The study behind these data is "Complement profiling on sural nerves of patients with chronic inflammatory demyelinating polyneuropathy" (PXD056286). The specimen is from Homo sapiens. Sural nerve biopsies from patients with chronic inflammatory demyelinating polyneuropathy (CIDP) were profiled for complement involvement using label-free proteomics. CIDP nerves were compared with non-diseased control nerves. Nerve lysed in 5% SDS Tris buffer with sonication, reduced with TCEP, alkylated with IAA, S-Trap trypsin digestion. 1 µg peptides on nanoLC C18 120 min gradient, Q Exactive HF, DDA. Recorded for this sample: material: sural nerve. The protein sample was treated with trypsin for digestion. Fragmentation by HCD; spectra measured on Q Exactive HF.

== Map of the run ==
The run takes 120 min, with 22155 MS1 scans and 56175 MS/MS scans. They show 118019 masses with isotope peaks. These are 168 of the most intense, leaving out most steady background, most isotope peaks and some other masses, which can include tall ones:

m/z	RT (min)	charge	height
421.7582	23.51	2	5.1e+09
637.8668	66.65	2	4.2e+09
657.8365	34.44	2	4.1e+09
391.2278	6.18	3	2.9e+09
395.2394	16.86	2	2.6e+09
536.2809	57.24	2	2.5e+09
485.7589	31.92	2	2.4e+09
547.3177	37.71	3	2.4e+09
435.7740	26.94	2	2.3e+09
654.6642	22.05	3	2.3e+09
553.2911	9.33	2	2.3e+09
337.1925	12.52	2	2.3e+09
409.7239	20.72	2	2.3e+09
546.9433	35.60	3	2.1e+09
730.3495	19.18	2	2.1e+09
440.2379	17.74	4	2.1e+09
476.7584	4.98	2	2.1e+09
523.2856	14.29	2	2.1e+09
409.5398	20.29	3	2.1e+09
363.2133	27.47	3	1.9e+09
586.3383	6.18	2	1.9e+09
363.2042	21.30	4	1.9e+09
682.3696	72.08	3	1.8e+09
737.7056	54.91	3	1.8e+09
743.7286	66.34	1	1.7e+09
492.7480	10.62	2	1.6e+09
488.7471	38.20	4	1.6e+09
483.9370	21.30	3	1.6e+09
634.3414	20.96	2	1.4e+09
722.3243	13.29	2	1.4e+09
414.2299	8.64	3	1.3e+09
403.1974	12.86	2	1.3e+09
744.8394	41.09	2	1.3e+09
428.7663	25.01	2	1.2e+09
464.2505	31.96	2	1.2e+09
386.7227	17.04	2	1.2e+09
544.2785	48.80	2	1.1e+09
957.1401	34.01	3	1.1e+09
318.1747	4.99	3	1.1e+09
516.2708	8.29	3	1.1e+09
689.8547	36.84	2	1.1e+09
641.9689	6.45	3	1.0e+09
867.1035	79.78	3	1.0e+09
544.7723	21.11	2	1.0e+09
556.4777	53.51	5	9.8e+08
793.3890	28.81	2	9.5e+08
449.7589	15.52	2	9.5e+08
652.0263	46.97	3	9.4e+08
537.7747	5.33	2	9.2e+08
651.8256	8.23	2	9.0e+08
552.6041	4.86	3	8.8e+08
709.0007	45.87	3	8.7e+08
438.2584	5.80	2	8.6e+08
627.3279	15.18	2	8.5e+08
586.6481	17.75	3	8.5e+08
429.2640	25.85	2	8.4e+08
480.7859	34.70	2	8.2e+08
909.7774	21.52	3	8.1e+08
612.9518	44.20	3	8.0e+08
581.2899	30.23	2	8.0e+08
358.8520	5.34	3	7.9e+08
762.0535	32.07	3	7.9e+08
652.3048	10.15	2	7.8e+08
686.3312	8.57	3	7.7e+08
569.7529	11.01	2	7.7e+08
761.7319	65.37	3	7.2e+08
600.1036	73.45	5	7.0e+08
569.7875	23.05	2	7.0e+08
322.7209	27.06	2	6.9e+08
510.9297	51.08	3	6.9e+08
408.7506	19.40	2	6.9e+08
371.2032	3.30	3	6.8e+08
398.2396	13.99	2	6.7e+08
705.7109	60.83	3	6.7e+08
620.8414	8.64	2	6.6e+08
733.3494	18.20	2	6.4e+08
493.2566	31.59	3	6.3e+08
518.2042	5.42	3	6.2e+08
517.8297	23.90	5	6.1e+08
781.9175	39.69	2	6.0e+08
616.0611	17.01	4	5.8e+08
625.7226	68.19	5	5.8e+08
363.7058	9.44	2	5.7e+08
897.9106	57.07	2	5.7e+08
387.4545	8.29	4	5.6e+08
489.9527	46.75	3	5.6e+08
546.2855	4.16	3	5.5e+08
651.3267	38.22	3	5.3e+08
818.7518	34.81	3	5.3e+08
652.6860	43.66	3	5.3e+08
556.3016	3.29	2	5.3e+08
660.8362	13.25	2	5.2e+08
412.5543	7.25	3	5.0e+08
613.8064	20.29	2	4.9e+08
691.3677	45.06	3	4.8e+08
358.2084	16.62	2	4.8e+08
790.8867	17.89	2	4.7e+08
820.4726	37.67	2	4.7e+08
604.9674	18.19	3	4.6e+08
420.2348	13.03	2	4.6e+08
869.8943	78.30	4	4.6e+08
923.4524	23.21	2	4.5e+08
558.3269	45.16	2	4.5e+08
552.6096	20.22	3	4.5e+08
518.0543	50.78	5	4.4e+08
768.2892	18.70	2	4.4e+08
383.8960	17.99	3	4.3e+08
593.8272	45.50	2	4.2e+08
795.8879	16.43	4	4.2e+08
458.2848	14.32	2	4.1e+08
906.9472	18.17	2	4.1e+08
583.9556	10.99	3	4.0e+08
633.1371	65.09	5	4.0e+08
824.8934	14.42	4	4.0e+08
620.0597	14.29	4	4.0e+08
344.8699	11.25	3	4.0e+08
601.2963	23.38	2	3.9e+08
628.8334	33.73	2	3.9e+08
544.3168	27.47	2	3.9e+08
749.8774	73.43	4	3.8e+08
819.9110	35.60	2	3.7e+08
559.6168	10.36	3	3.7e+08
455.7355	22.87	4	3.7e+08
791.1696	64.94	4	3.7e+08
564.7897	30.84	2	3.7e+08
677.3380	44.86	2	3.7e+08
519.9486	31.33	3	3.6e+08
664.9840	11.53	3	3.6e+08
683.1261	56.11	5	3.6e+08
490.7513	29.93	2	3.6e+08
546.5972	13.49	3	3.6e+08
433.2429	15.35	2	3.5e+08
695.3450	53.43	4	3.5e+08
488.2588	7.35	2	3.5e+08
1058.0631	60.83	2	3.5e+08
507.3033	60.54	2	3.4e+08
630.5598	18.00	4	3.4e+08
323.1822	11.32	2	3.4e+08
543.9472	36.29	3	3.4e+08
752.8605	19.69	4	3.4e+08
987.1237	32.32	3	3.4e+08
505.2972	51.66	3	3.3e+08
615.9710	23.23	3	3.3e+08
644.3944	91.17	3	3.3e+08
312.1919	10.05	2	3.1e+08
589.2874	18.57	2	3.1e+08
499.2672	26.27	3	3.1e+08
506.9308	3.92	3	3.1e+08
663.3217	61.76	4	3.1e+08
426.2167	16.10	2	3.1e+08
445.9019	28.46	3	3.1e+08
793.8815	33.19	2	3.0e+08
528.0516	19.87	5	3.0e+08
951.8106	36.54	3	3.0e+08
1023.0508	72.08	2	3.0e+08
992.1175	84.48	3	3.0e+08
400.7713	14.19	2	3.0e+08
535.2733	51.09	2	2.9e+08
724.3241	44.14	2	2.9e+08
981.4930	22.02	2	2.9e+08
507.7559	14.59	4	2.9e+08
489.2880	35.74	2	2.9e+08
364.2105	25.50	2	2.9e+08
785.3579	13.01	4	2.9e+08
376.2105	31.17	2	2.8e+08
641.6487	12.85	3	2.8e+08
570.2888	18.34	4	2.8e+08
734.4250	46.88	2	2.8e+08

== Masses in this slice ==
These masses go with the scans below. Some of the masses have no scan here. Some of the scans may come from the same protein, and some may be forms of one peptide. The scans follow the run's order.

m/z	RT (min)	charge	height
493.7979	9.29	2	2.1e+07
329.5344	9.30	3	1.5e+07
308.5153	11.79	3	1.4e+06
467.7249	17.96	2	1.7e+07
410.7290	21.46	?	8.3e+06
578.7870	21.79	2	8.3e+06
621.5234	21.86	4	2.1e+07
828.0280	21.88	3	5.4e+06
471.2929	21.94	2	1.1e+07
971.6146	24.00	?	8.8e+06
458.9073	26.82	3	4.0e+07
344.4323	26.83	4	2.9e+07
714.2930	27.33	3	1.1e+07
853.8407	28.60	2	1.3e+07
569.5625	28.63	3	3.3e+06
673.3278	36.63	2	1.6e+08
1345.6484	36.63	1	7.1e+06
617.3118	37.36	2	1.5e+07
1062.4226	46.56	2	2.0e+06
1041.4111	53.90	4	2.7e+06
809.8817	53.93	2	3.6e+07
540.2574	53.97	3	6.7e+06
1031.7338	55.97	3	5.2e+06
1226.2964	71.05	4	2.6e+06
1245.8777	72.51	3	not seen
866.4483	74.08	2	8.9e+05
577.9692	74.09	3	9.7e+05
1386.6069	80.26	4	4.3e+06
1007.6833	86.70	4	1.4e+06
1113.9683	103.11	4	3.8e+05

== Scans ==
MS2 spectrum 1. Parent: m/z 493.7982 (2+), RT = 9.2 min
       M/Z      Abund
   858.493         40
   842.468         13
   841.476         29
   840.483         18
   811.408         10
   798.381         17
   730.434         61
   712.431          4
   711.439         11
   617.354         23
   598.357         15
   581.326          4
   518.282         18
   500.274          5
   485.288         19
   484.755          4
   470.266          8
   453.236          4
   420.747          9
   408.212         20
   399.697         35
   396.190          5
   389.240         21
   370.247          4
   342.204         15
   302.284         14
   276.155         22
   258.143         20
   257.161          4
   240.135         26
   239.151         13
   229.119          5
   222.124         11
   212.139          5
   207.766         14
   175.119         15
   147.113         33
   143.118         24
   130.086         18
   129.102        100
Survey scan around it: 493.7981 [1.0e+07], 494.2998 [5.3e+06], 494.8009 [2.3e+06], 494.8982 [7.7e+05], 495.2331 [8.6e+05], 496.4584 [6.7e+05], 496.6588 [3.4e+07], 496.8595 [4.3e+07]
Peak assignments: 147.113 (y1), 276.155 (y2), 389.240 (y3), 518.282 (y4), 617.354 (y5), 730.434 (y6), 858.493 (y7), 257.161 (b2), 370.247 (b3), 598.357 (b5), 711.439 (b6), 840.483 (b7), 420.747 (b7²⁺), 129.102 (y1-H2O), 130.086 (y1-NH3), 258.143 (y2-H2O), 500.274 (y4-H2O), 239.151 (b2-H2O), 240.135 (b2-NH3), 581.326 (b5-NH3), 485.288 (precursor-NH3²⁺), 229.119 (int VE), 342.204 (int LVE)
Best hit: KQLVEIEK (prob. 99%)
Source protein: Haptoglobin (HP, P00738) (or a close relative)

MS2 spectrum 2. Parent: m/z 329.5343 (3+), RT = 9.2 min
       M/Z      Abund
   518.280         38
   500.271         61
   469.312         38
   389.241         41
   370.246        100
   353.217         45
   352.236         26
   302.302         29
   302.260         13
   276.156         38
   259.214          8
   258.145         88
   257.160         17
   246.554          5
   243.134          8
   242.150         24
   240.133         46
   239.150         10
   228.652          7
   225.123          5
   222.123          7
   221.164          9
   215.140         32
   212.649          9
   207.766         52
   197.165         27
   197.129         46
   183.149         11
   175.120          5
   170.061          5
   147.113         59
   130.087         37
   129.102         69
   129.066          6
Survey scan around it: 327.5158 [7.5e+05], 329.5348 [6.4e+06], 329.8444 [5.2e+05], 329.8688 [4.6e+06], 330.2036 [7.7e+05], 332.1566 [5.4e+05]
The same neutral mass as scan 1, at another charge and at about the same time. Shared peaks include scan 1's b2, b3, y1, y2, y3 and y4.
Peak assignments: 147.113 (y1), 276.156 (y2), 389.241 (y3), 518.280 (y4), 257.160 (b2), 370.246 (b3), 469.312 (b4), 129.102 (y1-H2O), 130.087 (y1-NH3), 258.145 (y2-H2O), 500.271 (y4-H2O), 239.150 (b2-H2O), 240.133 (b2-NH3), 352.236 (b3-H2O), 353.217 (b3-NH3), 215.140 (int EI-CO), 225.123 (int EI-H2O), 242.150 (int QL), 243.134 (int EI)
Best hit: KQLVEIEK (prob. 99%)
Source protein: Haptoglobin (HP, P00738) (or a close relative)

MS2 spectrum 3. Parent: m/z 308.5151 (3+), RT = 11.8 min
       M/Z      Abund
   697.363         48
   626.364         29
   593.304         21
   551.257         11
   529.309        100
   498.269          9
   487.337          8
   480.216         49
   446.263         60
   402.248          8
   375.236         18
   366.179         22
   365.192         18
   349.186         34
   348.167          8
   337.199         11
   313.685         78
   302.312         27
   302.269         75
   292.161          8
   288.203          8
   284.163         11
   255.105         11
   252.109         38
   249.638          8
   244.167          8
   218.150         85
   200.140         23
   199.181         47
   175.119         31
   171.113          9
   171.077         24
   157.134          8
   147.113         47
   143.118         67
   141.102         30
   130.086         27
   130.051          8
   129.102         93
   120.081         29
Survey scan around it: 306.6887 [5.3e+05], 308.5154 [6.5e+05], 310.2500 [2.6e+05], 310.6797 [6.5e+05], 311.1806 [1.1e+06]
Peak assignments: 147.113 (y1), 218.150 (y2), 446.263 (y4), 292.161 (y5²⁺), 697.363 (y7), 349.186 (y7²⁺), 129.102 (y1-H2O), 130.086 (y1-NH3), 200.140 (y2-H2O), 199.181 (a2), 252.109 (int GGH), 365.192 (int LGGH), 366.179 (int HLD)
Best hit: ILGGHLDAK (prob. 99%)
Source protein: Haptoglobin (HP, P00738) (or a close relative)

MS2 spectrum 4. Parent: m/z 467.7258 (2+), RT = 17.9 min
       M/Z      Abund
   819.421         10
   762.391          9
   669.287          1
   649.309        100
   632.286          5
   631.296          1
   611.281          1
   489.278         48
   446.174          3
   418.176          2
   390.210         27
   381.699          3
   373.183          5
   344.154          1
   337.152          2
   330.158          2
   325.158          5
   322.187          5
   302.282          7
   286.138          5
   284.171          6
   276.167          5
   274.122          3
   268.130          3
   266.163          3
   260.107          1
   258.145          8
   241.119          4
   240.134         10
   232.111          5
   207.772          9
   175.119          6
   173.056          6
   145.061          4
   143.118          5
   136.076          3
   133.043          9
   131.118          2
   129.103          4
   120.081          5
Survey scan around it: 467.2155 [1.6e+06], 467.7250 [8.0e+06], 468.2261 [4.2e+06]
Peak assignments: 175.119 (y1), 276.167 (y2), 390.210 (y3), 489.278 (y4), 649.309 (y5), 325.158 (y5²⁺), 762.391 (y6), 381.699 (y6²⁺), 819.421 (y7), 173.056 (b2), 286.138 (b3), 446.174 (b4), 373.183 (y3-NH3), 631.296 (y5-H2O), 632.286 (y5-NH3), 268.130 (b3-H2O), 145.061 (a2), 258.145 (a3), 418.176 (a4), 232.111 (int C(+57.02)V-CO), 260.107 (int C(+57.02)V), 274.122 (int LC(+57.02)), 133.043 (imm(C(cam)))
Best hit: N(+0.98)GLC(+57.02)VNTR (prob. 99%)
Source protein: Fibrillin-1 (FBN1, P35555)

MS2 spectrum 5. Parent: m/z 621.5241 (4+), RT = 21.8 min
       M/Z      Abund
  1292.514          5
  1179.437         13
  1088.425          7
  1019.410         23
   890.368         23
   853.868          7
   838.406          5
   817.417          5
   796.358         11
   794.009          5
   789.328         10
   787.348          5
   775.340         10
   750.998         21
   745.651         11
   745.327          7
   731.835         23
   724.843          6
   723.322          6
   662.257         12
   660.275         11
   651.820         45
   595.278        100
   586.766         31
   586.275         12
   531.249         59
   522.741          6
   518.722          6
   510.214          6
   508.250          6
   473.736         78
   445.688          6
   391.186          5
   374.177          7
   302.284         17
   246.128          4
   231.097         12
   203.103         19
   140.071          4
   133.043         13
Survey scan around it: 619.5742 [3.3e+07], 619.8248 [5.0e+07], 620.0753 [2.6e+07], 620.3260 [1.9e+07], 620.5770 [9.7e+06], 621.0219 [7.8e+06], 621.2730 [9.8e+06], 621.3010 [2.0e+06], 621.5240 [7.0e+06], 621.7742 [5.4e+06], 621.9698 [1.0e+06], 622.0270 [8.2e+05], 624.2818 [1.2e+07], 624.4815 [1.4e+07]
Peak assignments: 473.736 (y8²⁺), 531.249 (y9²⁺), 595.278 (y10²⁺), 651.820 (y11²⁺), 731.835 (y12²⁺), 796.358 (y13²⁺), 853.868 (y14²⁺), 750.998 (y18³⁺), 794.009 (y19³⁺), 231.097 (b2), 662.257 (b5), 775.340 (b6), 890.368 (b7), 445.688 (b7²⁺), 1019.410 (b8), 1179.437 (b9), 1292.514 (b10), 522.741 (y9-NH3²⁺), 586.766 (y10-NH3²⁺), 723.322 (y12-NH3²⁺), 787.348 (y13-H2O²⁺), 203.103 (a2), 133.043 (imm(C(cam)))
Best hit: TEC(+57.02)RDIDEC(+57.02)LQN(+0.98)GRIC(+57.02)NNGR selected as M+2 (prob. 90%)
Source protein: Fibrillin-1 (FBN1, P35555)

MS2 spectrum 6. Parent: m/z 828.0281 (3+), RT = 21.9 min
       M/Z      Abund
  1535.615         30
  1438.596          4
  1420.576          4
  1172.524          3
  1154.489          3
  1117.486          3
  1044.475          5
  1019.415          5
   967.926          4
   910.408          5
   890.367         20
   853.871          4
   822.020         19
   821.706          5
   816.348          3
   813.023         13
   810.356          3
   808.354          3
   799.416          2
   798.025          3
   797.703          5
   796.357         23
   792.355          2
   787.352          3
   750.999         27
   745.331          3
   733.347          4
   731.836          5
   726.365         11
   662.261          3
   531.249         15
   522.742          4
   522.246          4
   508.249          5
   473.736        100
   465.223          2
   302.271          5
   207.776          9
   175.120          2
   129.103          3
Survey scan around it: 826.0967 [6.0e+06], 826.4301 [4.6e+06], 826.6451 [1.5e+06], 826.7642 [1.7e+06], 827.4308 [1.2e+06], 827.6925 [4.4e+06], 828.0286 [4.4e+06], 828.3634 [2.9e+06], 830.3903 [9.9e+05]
Peak assignments: 175.120 (y1), 733.347 (y6), 473.736 (y8²⁺), 531.249 (y9²⁺), 731.836 (y12²⁺), 796.357 (y13²⁺), 853.871 (y14²⁺), 910.408 (y15²⁺), 967.926 (y16²⁺), 750.999 (y18³⁺), 662.261 (b5), 890.367 (b7), 1019.415 (b8), 1420.576 (b11), 1535.615 (b12), 465.223 (y8-NH3²⁺), 1044.475 (y9-NH3), 522.742 (y9-NH3²⁺), 1172.524 (y10-NH3), 787.352 (y13-H2O²⁺), 1117.486 (y18-NH3²⁺), 822.020 (precursor-NH3³⁺)
Best hit: TEC(+57.02)RDIDEC(+57.02)LQN(+0.98)GRIC(+57.02)NNGR selected as M+1 (prob. 80%)
Source protein: Fibrillin-1 (FBN1, P35555), if the peptide is right

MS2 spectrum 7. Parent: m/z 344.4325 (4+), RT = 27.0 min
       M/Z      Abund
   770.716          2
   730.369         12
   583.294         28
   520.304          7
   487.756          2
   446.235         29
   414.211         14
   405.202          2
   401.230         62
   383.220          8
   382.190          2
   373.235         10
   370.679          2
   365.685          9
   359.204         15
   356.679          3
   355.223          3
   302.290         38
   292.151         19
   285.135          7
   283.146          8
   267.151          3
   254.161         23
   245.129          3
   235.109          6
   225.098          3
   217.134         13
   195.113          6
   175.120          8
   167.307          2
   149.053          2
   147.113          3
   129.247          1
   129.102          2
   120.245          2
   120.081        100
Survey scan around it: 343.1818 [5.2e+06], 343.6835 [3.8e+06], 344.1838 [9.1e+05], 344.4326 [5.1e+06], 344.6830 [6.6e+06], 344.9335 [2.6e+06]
Peak assignments: 175.120 (y1), 359.204 (y3), 446.235 (y4), 583.294 (y5), 292.151 (y5²⁺), 730.369 (y6), 365.685 (y6²⁺), 414.211 (y7²⁺), 254.161 (b2), 401.230 (b3), 283.146 (y5-H2O²⁺), 356.679 (y6-H2O²⁺), 405.202 (y7-H2O²⁺), 383.220 (b3-H2O), 373.235 (a3), 217.134 (int PF-CO), 225.098 (int HS), 245.129 (int PF), 285.135 (int FH), 382.190 (int PFH), 120.081 (imm(F))
Best hit: RPFFPFHSPSR (prob. 99%)
Source protein: Alpha-crystallin B chain (CRYAB, P02511)

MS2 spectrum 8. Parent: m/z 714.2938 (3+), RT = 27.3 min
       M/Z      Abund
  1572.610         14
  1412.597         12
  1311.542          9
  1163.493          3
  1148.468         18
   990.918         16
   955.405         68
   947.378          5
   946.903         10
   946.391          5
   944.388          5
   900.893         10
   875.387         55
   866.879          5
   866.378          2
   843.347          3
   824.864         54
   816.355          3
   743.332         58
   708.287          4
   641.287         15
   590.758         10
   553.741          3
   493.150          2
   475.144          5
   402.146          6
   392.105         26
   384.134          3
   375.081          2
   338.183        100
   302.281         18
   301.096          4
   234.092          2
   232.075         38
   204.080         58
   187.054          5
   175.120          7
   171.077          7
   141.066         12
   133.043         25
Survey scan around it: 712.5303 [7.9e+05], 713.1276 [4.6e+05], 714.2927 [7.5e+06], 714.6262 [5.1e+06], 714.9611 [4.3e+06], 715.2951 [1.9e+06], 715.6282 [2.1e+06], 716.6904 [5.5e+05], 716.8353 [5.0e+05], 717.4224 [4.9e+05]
Peak assignments: 175.120 (y1), 338.183 (y2), 590.758 (y9²⁺), 641.287 (y10²⁺), 743.332 (y12²⁺), 824.864 (y13²⁺), 875.387 (y14²⁺), 955.405 (y15²⁺), 990.918 (y16²⁺), 232.075 (b2), 392.105 (b3), 493.150 (b4), 553.741 (y8-NH3²⁺), 1163.493 (y9-NH3), 816.355 (y13-NH3²⁺), 866.378 (y14-H2O²⁺), 866.879 (y14-NH3²⁺), 946.391 (y15-H2O²⁺), 475.144 (b4-H2O), 133.043 (a1), 204.080 (a2), 708.287 (precursor-H2O³⁺)
Best hit: C(+57.02)AC(+57.02)TYGFTGPQC(+57.02)ERDYR (prob. 99%)
Source protein: Fibrillin-1 (FBN1, P35555)

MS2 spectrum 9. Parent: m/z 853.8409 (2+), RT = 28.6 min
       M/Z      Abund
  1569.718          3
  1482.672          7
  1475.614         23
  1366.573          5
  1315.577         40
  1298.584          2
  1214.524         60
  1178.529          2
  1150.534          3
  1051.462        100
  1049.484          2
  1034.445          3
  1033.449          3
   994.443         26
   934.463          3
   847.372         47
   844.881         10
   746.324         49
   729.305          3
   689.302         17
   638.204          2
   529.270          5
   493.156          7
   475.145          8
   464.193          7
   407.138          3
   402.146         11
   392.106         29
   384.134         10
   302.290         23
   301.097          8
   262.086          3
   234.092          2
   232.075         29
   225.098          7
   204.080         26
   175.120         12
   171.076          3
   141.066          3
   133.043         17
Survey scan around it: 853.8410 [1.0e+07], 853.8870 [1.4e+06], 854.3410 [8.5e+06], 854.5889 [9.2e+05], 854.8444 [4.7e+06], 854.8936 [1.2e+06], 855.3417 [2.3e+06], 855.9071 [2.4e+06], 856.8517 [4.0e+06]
Relative to scan 8, the neutral mass is about 434.19 Da lighter. Shared peaks include scan 8's b2, b3, b4 and y1.
Peak assignments: 175.120 (y1), 464.193 (y3), 689.302 (y5), 746.324 (y6), 847.372 (y7), 994.443 (y8), 1051.462 (y9), 1214.524 (y10), 1315.577 (y11), 1475.614 (y12), 232.075 (b2), 392.106 (b3), 493.156 (b4), 729.305 (y6-NH3), 1033.449 (y9-H2O), 1034.445 (y9-NH3), 475.145 (b4-H2O), 638.204 (b5-H2O), 133.043 (a1), 204.080 (a2), 234.092 (int C(+57.02)T-CO), 262.086 (int C(+57.02)T)
Best hit: C(+57.02)AC(+57.02)TYGFTGPQC(+57.02)ER (prob. 99%)
Source protein: Fibrillin-1 (FBN1, P35555)

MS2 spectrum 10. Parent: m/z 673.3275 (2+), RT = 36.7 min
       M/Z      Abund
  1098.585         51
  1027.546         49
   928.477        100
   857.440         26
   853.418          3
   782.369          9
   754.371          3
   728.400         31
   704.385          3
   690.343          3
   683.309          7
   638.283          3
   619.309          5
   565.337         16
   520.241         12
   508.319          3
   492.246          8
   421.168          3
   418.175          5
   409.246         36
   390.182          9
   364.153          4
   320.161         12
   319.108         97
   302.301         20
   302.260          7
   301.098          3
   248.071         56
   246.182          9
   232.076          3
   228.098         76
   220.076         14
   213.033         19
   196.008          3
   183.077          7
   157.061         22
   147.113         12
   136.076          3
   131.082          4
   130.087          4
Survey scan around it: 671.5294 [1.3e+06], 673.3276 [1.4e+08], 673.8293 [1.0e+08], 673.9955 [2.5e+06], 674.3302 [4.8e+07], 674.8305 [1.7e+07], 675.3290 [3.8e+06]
Peak assignments: 147.113 (y1), 246.182 (y2), 409.246 (y3), 508.319 (y4), 565.337 (y5), 728.400 (y6), 857.440 (y7), 928.477 (y8), 1027.546 (y9), 1098.585 (y10), 248.071 (b2), 319.108 (b3), 418.175 (b4), 130.087 (y1-NH3), 301.098 (b3-H2O), 220.076 (a2), 390.182 (a4), 232.076 (int C(+57.02)A), 320.161 (int YGV), 364.153 (int AEY), 136.076 (imm(Y))
Best hit: SC(+57.02)AVAEYGVYVK (prob. 99%)
Source protein: Haptoglobin (HP, P00738) (or a close relative)

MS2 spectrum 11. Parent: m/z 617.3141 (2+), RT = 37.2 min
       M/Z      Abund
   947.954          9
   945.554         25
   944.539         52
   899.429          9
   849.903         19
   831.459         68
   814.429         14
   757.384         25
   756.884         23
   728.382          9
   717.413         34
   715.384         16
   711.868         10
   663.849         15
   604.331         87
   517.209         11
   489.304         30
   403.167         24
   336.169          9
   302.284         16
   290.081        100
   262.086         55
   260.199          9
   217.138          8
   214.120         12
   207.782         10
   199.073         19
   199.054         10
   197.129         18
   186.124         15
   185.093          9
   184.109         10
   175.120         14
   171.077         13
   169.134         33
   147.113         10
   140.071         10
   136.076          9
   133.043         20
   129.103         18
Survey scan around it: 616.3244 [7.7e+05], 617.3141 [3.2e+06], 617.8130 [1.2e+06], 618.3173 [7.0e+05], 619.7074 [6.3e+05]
Peak assignments: 147.113 (y1), 260.199 (y2), 489.304 (y5), 604.331 (y6), 717.413 (y7), 831.459 (y8), 944.539 (y9), 290.081 (b2), 403.167 (b3), 517.209 (b4), 129.103 (y1-H2O), 814.429 (y8-NH3), 133.043 (a1), 262.086 (a2)
Best hit: C(+57.02)EININ(+0.98)GATLK (prob. 99%)
Source protein: Fibrillin-1 (FBN1, P35555)

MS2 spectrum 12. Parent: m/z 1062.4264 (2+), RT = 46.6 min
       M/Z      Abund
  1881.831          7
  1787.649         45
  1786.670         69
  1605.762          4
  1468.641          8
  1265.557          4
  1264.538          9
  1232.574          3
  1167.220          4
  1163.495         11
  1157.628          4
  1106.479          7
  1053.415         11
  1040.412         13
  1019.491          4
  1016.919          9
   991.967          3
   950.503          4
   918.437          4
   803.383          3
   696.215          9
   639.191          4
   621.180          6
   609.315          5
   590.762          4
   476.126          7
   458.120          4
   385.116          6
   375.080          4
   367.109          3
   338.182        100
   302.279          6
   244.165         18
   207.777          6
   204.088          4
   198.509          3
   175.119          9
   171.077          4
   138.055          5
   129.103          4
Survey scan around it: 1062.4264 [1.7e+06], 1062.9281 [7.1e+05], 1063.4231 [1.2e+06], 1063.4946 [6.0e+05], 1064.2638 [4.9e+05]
Peak assignments: nothing assigned
Best hit: no peptide assigned

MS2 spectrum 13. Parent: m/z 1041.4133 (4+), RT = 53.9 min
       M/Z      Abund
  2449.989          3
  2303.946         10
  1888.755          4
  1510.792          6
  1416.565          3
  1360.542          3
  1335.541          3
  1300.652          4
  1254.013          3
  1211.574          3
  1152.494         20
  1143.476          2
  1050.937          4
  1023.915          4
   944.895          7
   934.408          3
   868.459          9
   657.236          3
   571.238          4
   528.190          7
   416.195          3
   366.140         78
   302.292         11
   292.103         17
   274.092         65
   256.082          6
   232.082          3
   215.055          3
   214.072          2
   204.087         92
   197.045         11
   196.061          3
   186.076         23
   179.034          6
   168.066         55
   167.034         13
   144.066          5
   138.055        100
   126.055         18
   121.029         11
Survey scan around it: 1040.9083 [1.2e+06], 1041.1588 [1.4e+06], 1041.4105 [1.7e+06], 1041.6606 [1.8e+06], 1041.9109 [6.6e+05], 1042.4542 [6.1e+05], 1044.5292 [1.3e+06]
Peak assignments: nothing assigned
Best hit: unidentified

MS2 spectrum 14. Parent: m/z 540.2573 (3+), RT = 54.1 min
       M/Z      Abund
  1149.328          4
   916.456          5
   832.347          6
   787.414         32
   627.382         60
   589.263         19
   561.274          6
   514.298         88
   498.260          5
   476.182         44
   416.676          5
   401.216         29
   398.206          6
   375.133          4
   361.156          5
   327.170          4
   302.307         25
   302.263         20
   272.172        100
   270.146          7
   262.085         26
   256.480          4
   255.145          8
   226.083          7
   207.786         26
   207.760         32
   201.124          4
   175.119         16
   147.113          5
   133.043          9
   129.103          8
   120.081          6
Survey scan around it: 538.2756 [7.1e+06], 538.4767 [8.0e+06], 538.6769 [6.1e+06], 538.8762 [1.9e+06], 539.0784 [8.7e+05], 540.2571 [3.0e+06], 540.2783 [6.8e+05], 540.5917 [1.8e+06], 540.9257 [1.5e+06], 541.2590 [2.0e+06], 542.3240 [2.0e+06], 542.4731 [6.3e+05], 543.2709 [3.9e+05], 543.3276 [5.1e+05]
Peak assignments: 175.119 (y1), 272.172 (y2), 401.216 (y3), 514.298 (y4), 627.382 (y5), 787.414 (y6), 916.456 (y7), 262.085 (b2), 361.156 (b3), 476.182 (b4), 589.263 (b5), 832.347 (b7), 255.145 (y2-NH3), 561.274 (a5), 375.133 (int C(+57.02)VD), 133.043 (imm(C(cam)))
Best hit: TC(+57.02)VDINEC(+57.02)LLEPR (prob. 99%)
Source protein: Fibrillin-1 (FBN1, P35555)

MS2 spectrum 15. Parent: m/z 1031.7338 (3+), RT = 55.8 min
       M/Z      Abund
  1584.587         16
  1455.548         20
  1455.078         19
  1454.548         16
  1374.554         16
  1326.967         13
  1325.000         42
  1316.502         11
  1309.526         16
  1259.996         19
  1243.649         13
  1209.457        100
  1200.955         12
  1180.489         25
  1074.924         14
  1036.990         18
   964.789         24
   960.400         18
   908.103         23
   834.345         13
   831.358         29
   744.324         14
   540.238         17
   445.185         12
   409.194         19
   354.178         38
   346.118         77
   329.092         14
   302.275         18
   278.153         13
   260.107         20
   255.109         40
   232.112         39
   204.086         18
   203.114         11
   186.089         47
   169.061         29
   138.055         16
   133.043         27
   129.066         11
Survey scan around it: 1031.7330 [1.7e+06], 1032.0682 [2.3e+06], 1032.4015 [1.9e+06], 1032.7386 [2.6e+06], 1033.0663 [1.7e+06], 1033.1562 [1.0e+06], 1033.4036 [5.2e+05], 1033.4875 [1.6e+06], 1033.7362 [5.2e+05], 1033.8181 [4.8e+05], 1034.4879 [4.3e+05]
Peak assignments: nothing assigned
Best hit: no peptide assigned

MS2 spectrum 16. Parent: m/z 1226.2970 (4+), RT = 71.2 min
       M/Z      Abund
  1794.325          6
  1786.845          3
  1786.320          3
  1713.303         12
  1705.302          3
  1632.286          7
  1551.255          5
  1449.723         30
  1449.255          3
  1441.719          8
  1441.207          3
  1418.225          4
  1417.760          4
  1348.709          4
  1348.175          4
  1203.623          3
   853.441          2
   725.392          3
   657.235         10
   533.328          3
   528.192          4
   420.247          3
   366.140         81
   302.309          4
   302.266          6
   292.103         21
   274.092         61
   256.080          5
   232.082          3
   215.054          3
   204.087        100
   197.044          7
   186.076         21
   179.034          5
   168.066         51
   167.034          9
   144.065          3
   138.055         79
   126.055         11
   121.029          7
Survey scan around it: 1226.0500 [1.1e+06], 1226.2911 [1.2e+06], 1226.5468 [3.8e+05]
Peak assignments: nothing assigned
Best hit: unassigned

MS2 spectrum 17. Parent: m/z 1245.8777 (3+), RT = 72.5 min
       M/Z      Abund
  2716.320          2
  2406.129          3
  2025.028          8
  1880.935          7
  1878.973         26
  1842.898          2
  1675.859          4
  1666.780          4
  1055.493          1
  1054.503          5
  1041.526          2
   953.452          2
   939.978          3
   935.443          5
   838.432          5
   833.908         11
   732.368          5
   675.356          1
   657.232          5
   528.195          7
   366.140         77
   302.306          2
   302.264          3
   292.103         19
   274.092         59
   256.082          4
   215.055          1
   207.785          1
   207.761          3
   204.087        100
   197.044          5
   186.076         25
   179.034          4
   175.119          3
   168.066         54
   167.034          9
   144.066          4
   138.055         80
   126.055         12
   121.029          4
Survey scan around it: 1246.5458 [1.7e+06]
Peak assignments: 175.119 (y1), 675.356 (y5), 838.432 (y6), 953.452 (y7), 1054.503 (y8), 732.368 (y12²⁺), 935.443 (y7-H2O), 138.055 (ox HexNAc fragment), 144.066 (ox HexNAc fragment), 168.066 (ox HexNAc-2H2O), 186.076 (ox HexNAc-H2O), 204.087 (ox HexNAc), 274.092 (ox NeuAc-H2O), 292.103 (ox NeuAc), 366.140 (ox HexHexNAc), 528.195 (ox Hex2HexNAc), 657.232 (ox HexHexNAcNeuAc), 939.978 (Y1²⁺), 1041.526 (Y2²⁺), 1675.859 (Y0), 1878.973 (Y1), 2025.028 (Y1+Fuc), 2406.129 (Y4)
Best hit: VLPVN(+2059.73)VTDYC(+57.02)QLVR (prob. 90%)
Source protein: Fibrillin-1 (FBN1, P35555)

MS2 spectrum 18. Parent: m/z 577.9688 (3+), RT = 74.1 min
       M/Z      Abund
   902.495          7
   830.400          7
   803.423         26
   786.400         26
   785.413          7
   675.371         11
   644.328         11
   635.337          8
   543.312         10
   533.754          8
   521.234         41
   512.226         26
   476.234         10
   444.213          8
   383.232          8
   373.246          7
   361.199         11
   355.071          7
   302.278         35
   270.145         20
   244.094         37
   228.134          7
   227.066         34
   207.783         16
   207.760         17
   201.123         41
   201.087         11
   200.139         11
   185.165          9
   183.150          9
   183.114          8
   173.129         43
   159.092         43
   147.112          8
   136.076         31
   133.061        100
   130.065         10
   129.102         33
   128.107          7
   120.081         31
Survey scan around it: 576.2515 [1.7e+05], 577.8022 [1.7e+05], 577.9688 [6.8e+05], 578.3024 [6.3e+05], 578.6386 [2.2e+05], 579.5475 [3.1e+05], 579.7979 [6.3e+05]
Peak assignments: 133.061 (y1), 675.371 (y6), 803.423 (y7), 902.495 (y8), 201.123 (b2), 644.328 (b6), 830.400 (b7), 244.094 (y2-H2O), 785.413 (y7-H2O), 786.400 (y7-NH3), 183.114 (b2-H2O), 270.145 (b3-H2O), 383.232 (b4-H2O), 635.337 (b11-NH3²⁺), 173.129 (a2), 200.139 (int VQ-CO), 201.087 (int AE), 228.134 (int VQ), 159.092 (imm(W))
Best hit: VTSIQDWVQKTIAEN (prob. 90%)
Source protein: Haptoglobin (HP, P00738)

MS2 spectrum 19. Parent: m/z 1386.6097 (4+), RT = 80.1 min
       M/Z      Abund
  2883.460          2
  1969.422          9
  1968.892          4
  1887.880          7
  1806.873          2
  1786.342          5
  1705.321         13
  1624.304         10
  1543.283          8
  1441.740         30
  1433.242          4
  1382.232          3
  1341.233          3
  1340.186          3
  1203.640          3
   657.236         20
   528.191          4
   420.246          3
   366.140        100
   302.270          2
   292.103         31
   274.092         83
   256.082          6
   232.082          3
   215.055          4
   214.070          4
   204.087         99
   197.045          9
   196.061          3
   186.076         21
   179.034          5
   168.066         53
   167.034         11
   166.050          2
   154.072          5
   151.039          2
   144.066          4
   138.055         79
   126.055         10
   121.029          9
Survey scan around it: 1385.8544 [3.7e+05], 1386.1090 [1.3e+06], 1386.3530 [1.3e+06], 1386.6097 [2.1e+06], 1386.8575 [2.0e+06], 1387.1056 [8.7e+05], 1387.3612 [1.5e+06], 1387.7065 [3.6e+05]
Peak assignments: nothing assigned
Best hit: no confident match

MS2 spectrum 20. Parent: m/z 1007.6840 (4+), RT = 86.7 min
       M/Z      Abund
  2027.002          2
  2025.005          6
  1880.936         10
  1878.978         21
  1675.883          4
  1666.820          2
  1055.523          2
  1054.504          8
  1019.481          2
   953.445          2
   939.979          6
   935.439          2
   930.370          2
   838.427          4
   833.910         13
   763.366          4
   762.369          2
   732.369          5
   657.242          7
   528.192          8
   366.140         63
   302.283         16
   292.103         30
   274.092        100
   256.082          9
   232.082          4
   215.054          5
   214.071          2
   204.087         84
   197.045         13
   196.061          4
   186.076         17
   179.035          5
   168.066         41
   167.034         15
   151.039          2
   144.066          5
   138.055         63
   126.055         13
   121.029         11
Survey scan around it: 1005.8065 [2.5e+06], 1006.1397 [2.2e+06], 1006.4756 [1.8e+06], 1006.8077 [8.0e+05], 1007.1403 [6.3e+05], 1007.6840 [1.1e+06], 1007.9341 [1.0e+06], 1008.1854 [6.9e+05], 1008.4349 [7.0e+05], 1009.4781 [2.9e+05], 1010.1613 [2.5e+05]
Peak assignments: 838.427 (y6), 953.445 (y7), 1054.504 (y8), 732.369 (y12²⁺), 935.439 (y7-H2O), 138.055 (ox HexNAc fragment), 144.066 (ox HexNAc fragment), 168.066 (ox HexNAc-2H2O), 186.076 (ox HexNAc-H2O), 204.087 (ox HexNAc), 274.092 (ox NeuAc-H2O), 292.103 (ox NeuAc), 366.140 (ox HexHexNAc), 528.192 (ox Hex2HexNAc), 657.242 (ox HexHexNAcNeuAc), 939.979 (Y1²⁺), 1675.883 (Y0), 1878.978 (Y1), 2025.005 (Y1+Fuc)
Best hit: VLPVN(+2350.83)VTDYC(+57.02)QLVR selected as M+1 (prob. 90%)
Source protein: Fibrillin-1 (FBN1, P35555)

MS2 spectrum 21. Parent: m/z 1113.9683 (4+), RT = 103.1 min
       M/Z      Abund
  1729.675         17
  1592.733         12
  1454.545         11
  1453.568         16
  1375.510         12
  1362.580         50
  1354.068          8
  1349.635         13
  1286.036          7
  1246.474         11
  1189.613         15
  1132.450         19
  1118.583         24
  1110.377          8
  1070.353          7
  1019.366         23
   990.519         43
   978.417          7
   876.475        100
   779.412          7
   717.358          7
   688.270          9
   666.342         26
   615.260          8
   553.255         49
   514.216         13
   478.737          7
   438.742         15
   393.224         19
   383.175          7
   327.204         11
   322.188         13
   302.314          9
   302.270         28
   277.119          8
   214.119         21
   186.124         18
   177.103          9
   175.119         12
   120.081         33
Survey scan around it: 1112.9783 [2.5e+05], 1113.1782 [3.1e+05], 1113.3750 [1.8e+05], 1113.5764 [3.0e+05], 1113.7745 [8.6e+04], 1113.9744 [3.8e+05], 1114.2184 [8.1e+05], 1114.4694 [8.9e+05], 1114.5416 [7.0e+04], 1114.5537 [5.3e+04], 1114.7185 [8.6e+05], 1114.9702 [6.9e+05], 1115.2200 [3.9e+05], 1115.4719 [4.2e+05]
Peak assignments: 175.119 (y1), 322.188 (y2), 393.224 (y3), 553.255 (y4), 666.342 (y5), 779.412 (y6), 876.475 (y7), 438.742 (y7²⁺), 990.519 (y8), 1118.583 (y9), 1189.613 (y10), 1349.635 (y11), 1592.733 (y13), 1362.580 (y23²⁺), 214.119 (b2), 327.204 (b3), 717.358 (b7), 1453.568 (b13), 1729.675 (b15), 1354.068 (y23-NH3²⁺), 186.124 (a2), 277.119 (int FE), 383.175 (int PGPM), 514.216 (int PGPMM), 615.260 (int PGPMMT), 120.081 (imm(F))
Best hit: NVIGGFEC(+57.02)TC(+57.02)EEGFEPGPMMTC(+57.02)EDINEC(+57.02)AQNPLLC(+57.02)AFR (prob. 90%)
Source protein: Fibrillin-1 (FBN1, P35555)

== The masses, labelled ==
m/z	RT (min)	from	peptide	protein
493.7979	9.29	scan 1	KQLVEIEK	HP (or a close relative)
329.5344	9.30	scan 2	KQLVEIEK	HP (or a close relative)
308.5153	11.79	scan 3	ILGGHLDAK	HP (or a close relative)
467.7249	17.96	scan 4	N(+0.98)GLC(+57.02)VNTR	FBN1
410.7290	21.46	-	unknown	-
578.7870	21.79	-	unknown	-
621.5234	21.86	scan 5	TEC(+57.02)RDIDEC(+57.02)LQN(+0.98)GRIC(+57.02)NNGR selected as M+2	FBN1
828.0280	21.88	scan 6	TEC(+57.02)RDIDEC(+57.02)LQN(+0.98)GRIC(+57.02)NNGR selected as M+1 (uncertain)	FBN1, if the peptide is right
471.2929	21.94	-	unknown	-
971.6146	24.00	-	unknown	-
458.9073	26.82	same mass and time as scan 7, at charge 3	RPFFPFHSPSR	CRYAB
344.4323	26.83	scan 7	RPFFPFHSPSR	CRYAB
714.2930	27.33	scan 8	C(+57.02)AC(+57.02)TYGFTGPQC(+57.02)ERDYR	FBN1
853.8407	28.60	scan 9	C(+57.02)AC(+57.02)TYGFTGPQC(+57.02)ER	FBN1
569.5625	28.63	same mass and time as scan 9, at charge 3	C(+57.02)AC(+57.02)TYGFTGPQC(+57.02)ER	FBN1
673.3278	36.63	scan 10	SC(+57.02)AVAEYGVYVK	HP (or a close relative)
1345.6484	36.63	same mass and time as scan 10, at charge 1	SC(+57.02)AVAEYGVYVK	HP (or a close relative)
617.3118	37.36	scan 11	C(+57.02)EININ(+0.98)GATLK	FBN1
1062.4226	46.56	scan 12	unknown	-
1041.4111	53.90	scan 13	unknown	-
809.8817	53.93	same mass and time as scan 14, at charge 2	TC(+57.02)VDINEC(+57.02)LLEPR	FBN1
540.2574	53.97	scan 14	TC(+57.02)VDINEC(+57.02)LLEPR	FBN1
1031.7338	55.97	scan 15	unknown	-
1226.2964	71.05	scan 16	unknown	-
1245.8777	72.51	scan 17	VLPVN(+2059.73)VTDYC(+57.02)QLVR	FBN1
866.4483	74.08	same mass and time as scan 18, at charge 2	VTSIQDWVQKTIAEN	HP
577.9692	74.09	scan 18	VTSIQDWVQKTIAEN	HP
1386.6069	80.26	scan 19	unknown	-
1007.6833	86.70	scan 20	VLPVN(+2350.83)VTDYC(+57.02)QLVR selected as M+1	FBN1
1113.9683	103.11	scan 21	NVIGGFEC(+57.02)TC(+57.02)EEGFEPGPMMTC(+57.02)EDINEC(+57.02)AQNPLLC(+57.02)AFR	FBN1

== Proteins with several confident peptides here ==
- Scans 1, 2, 3, 10 and 18: 4 peptides of Haptoglobin (HP, P00738). These scans cover residues 162-170, 228-235 and 380-406 of its 406 residues. 3 of the peptides could also come from a close relative.
- Scans 4, 5, 8, 9, 11, 14, 17, 20 and 21: 8 peptides of Fibrillin-1 (FBN1, P35555). These scans cover residues 166-182, 444-457, 526-545, 862-872, 923-930, 1970-1982 and 2183-2220 of its 2871 residues. Scan 6 may belong here too.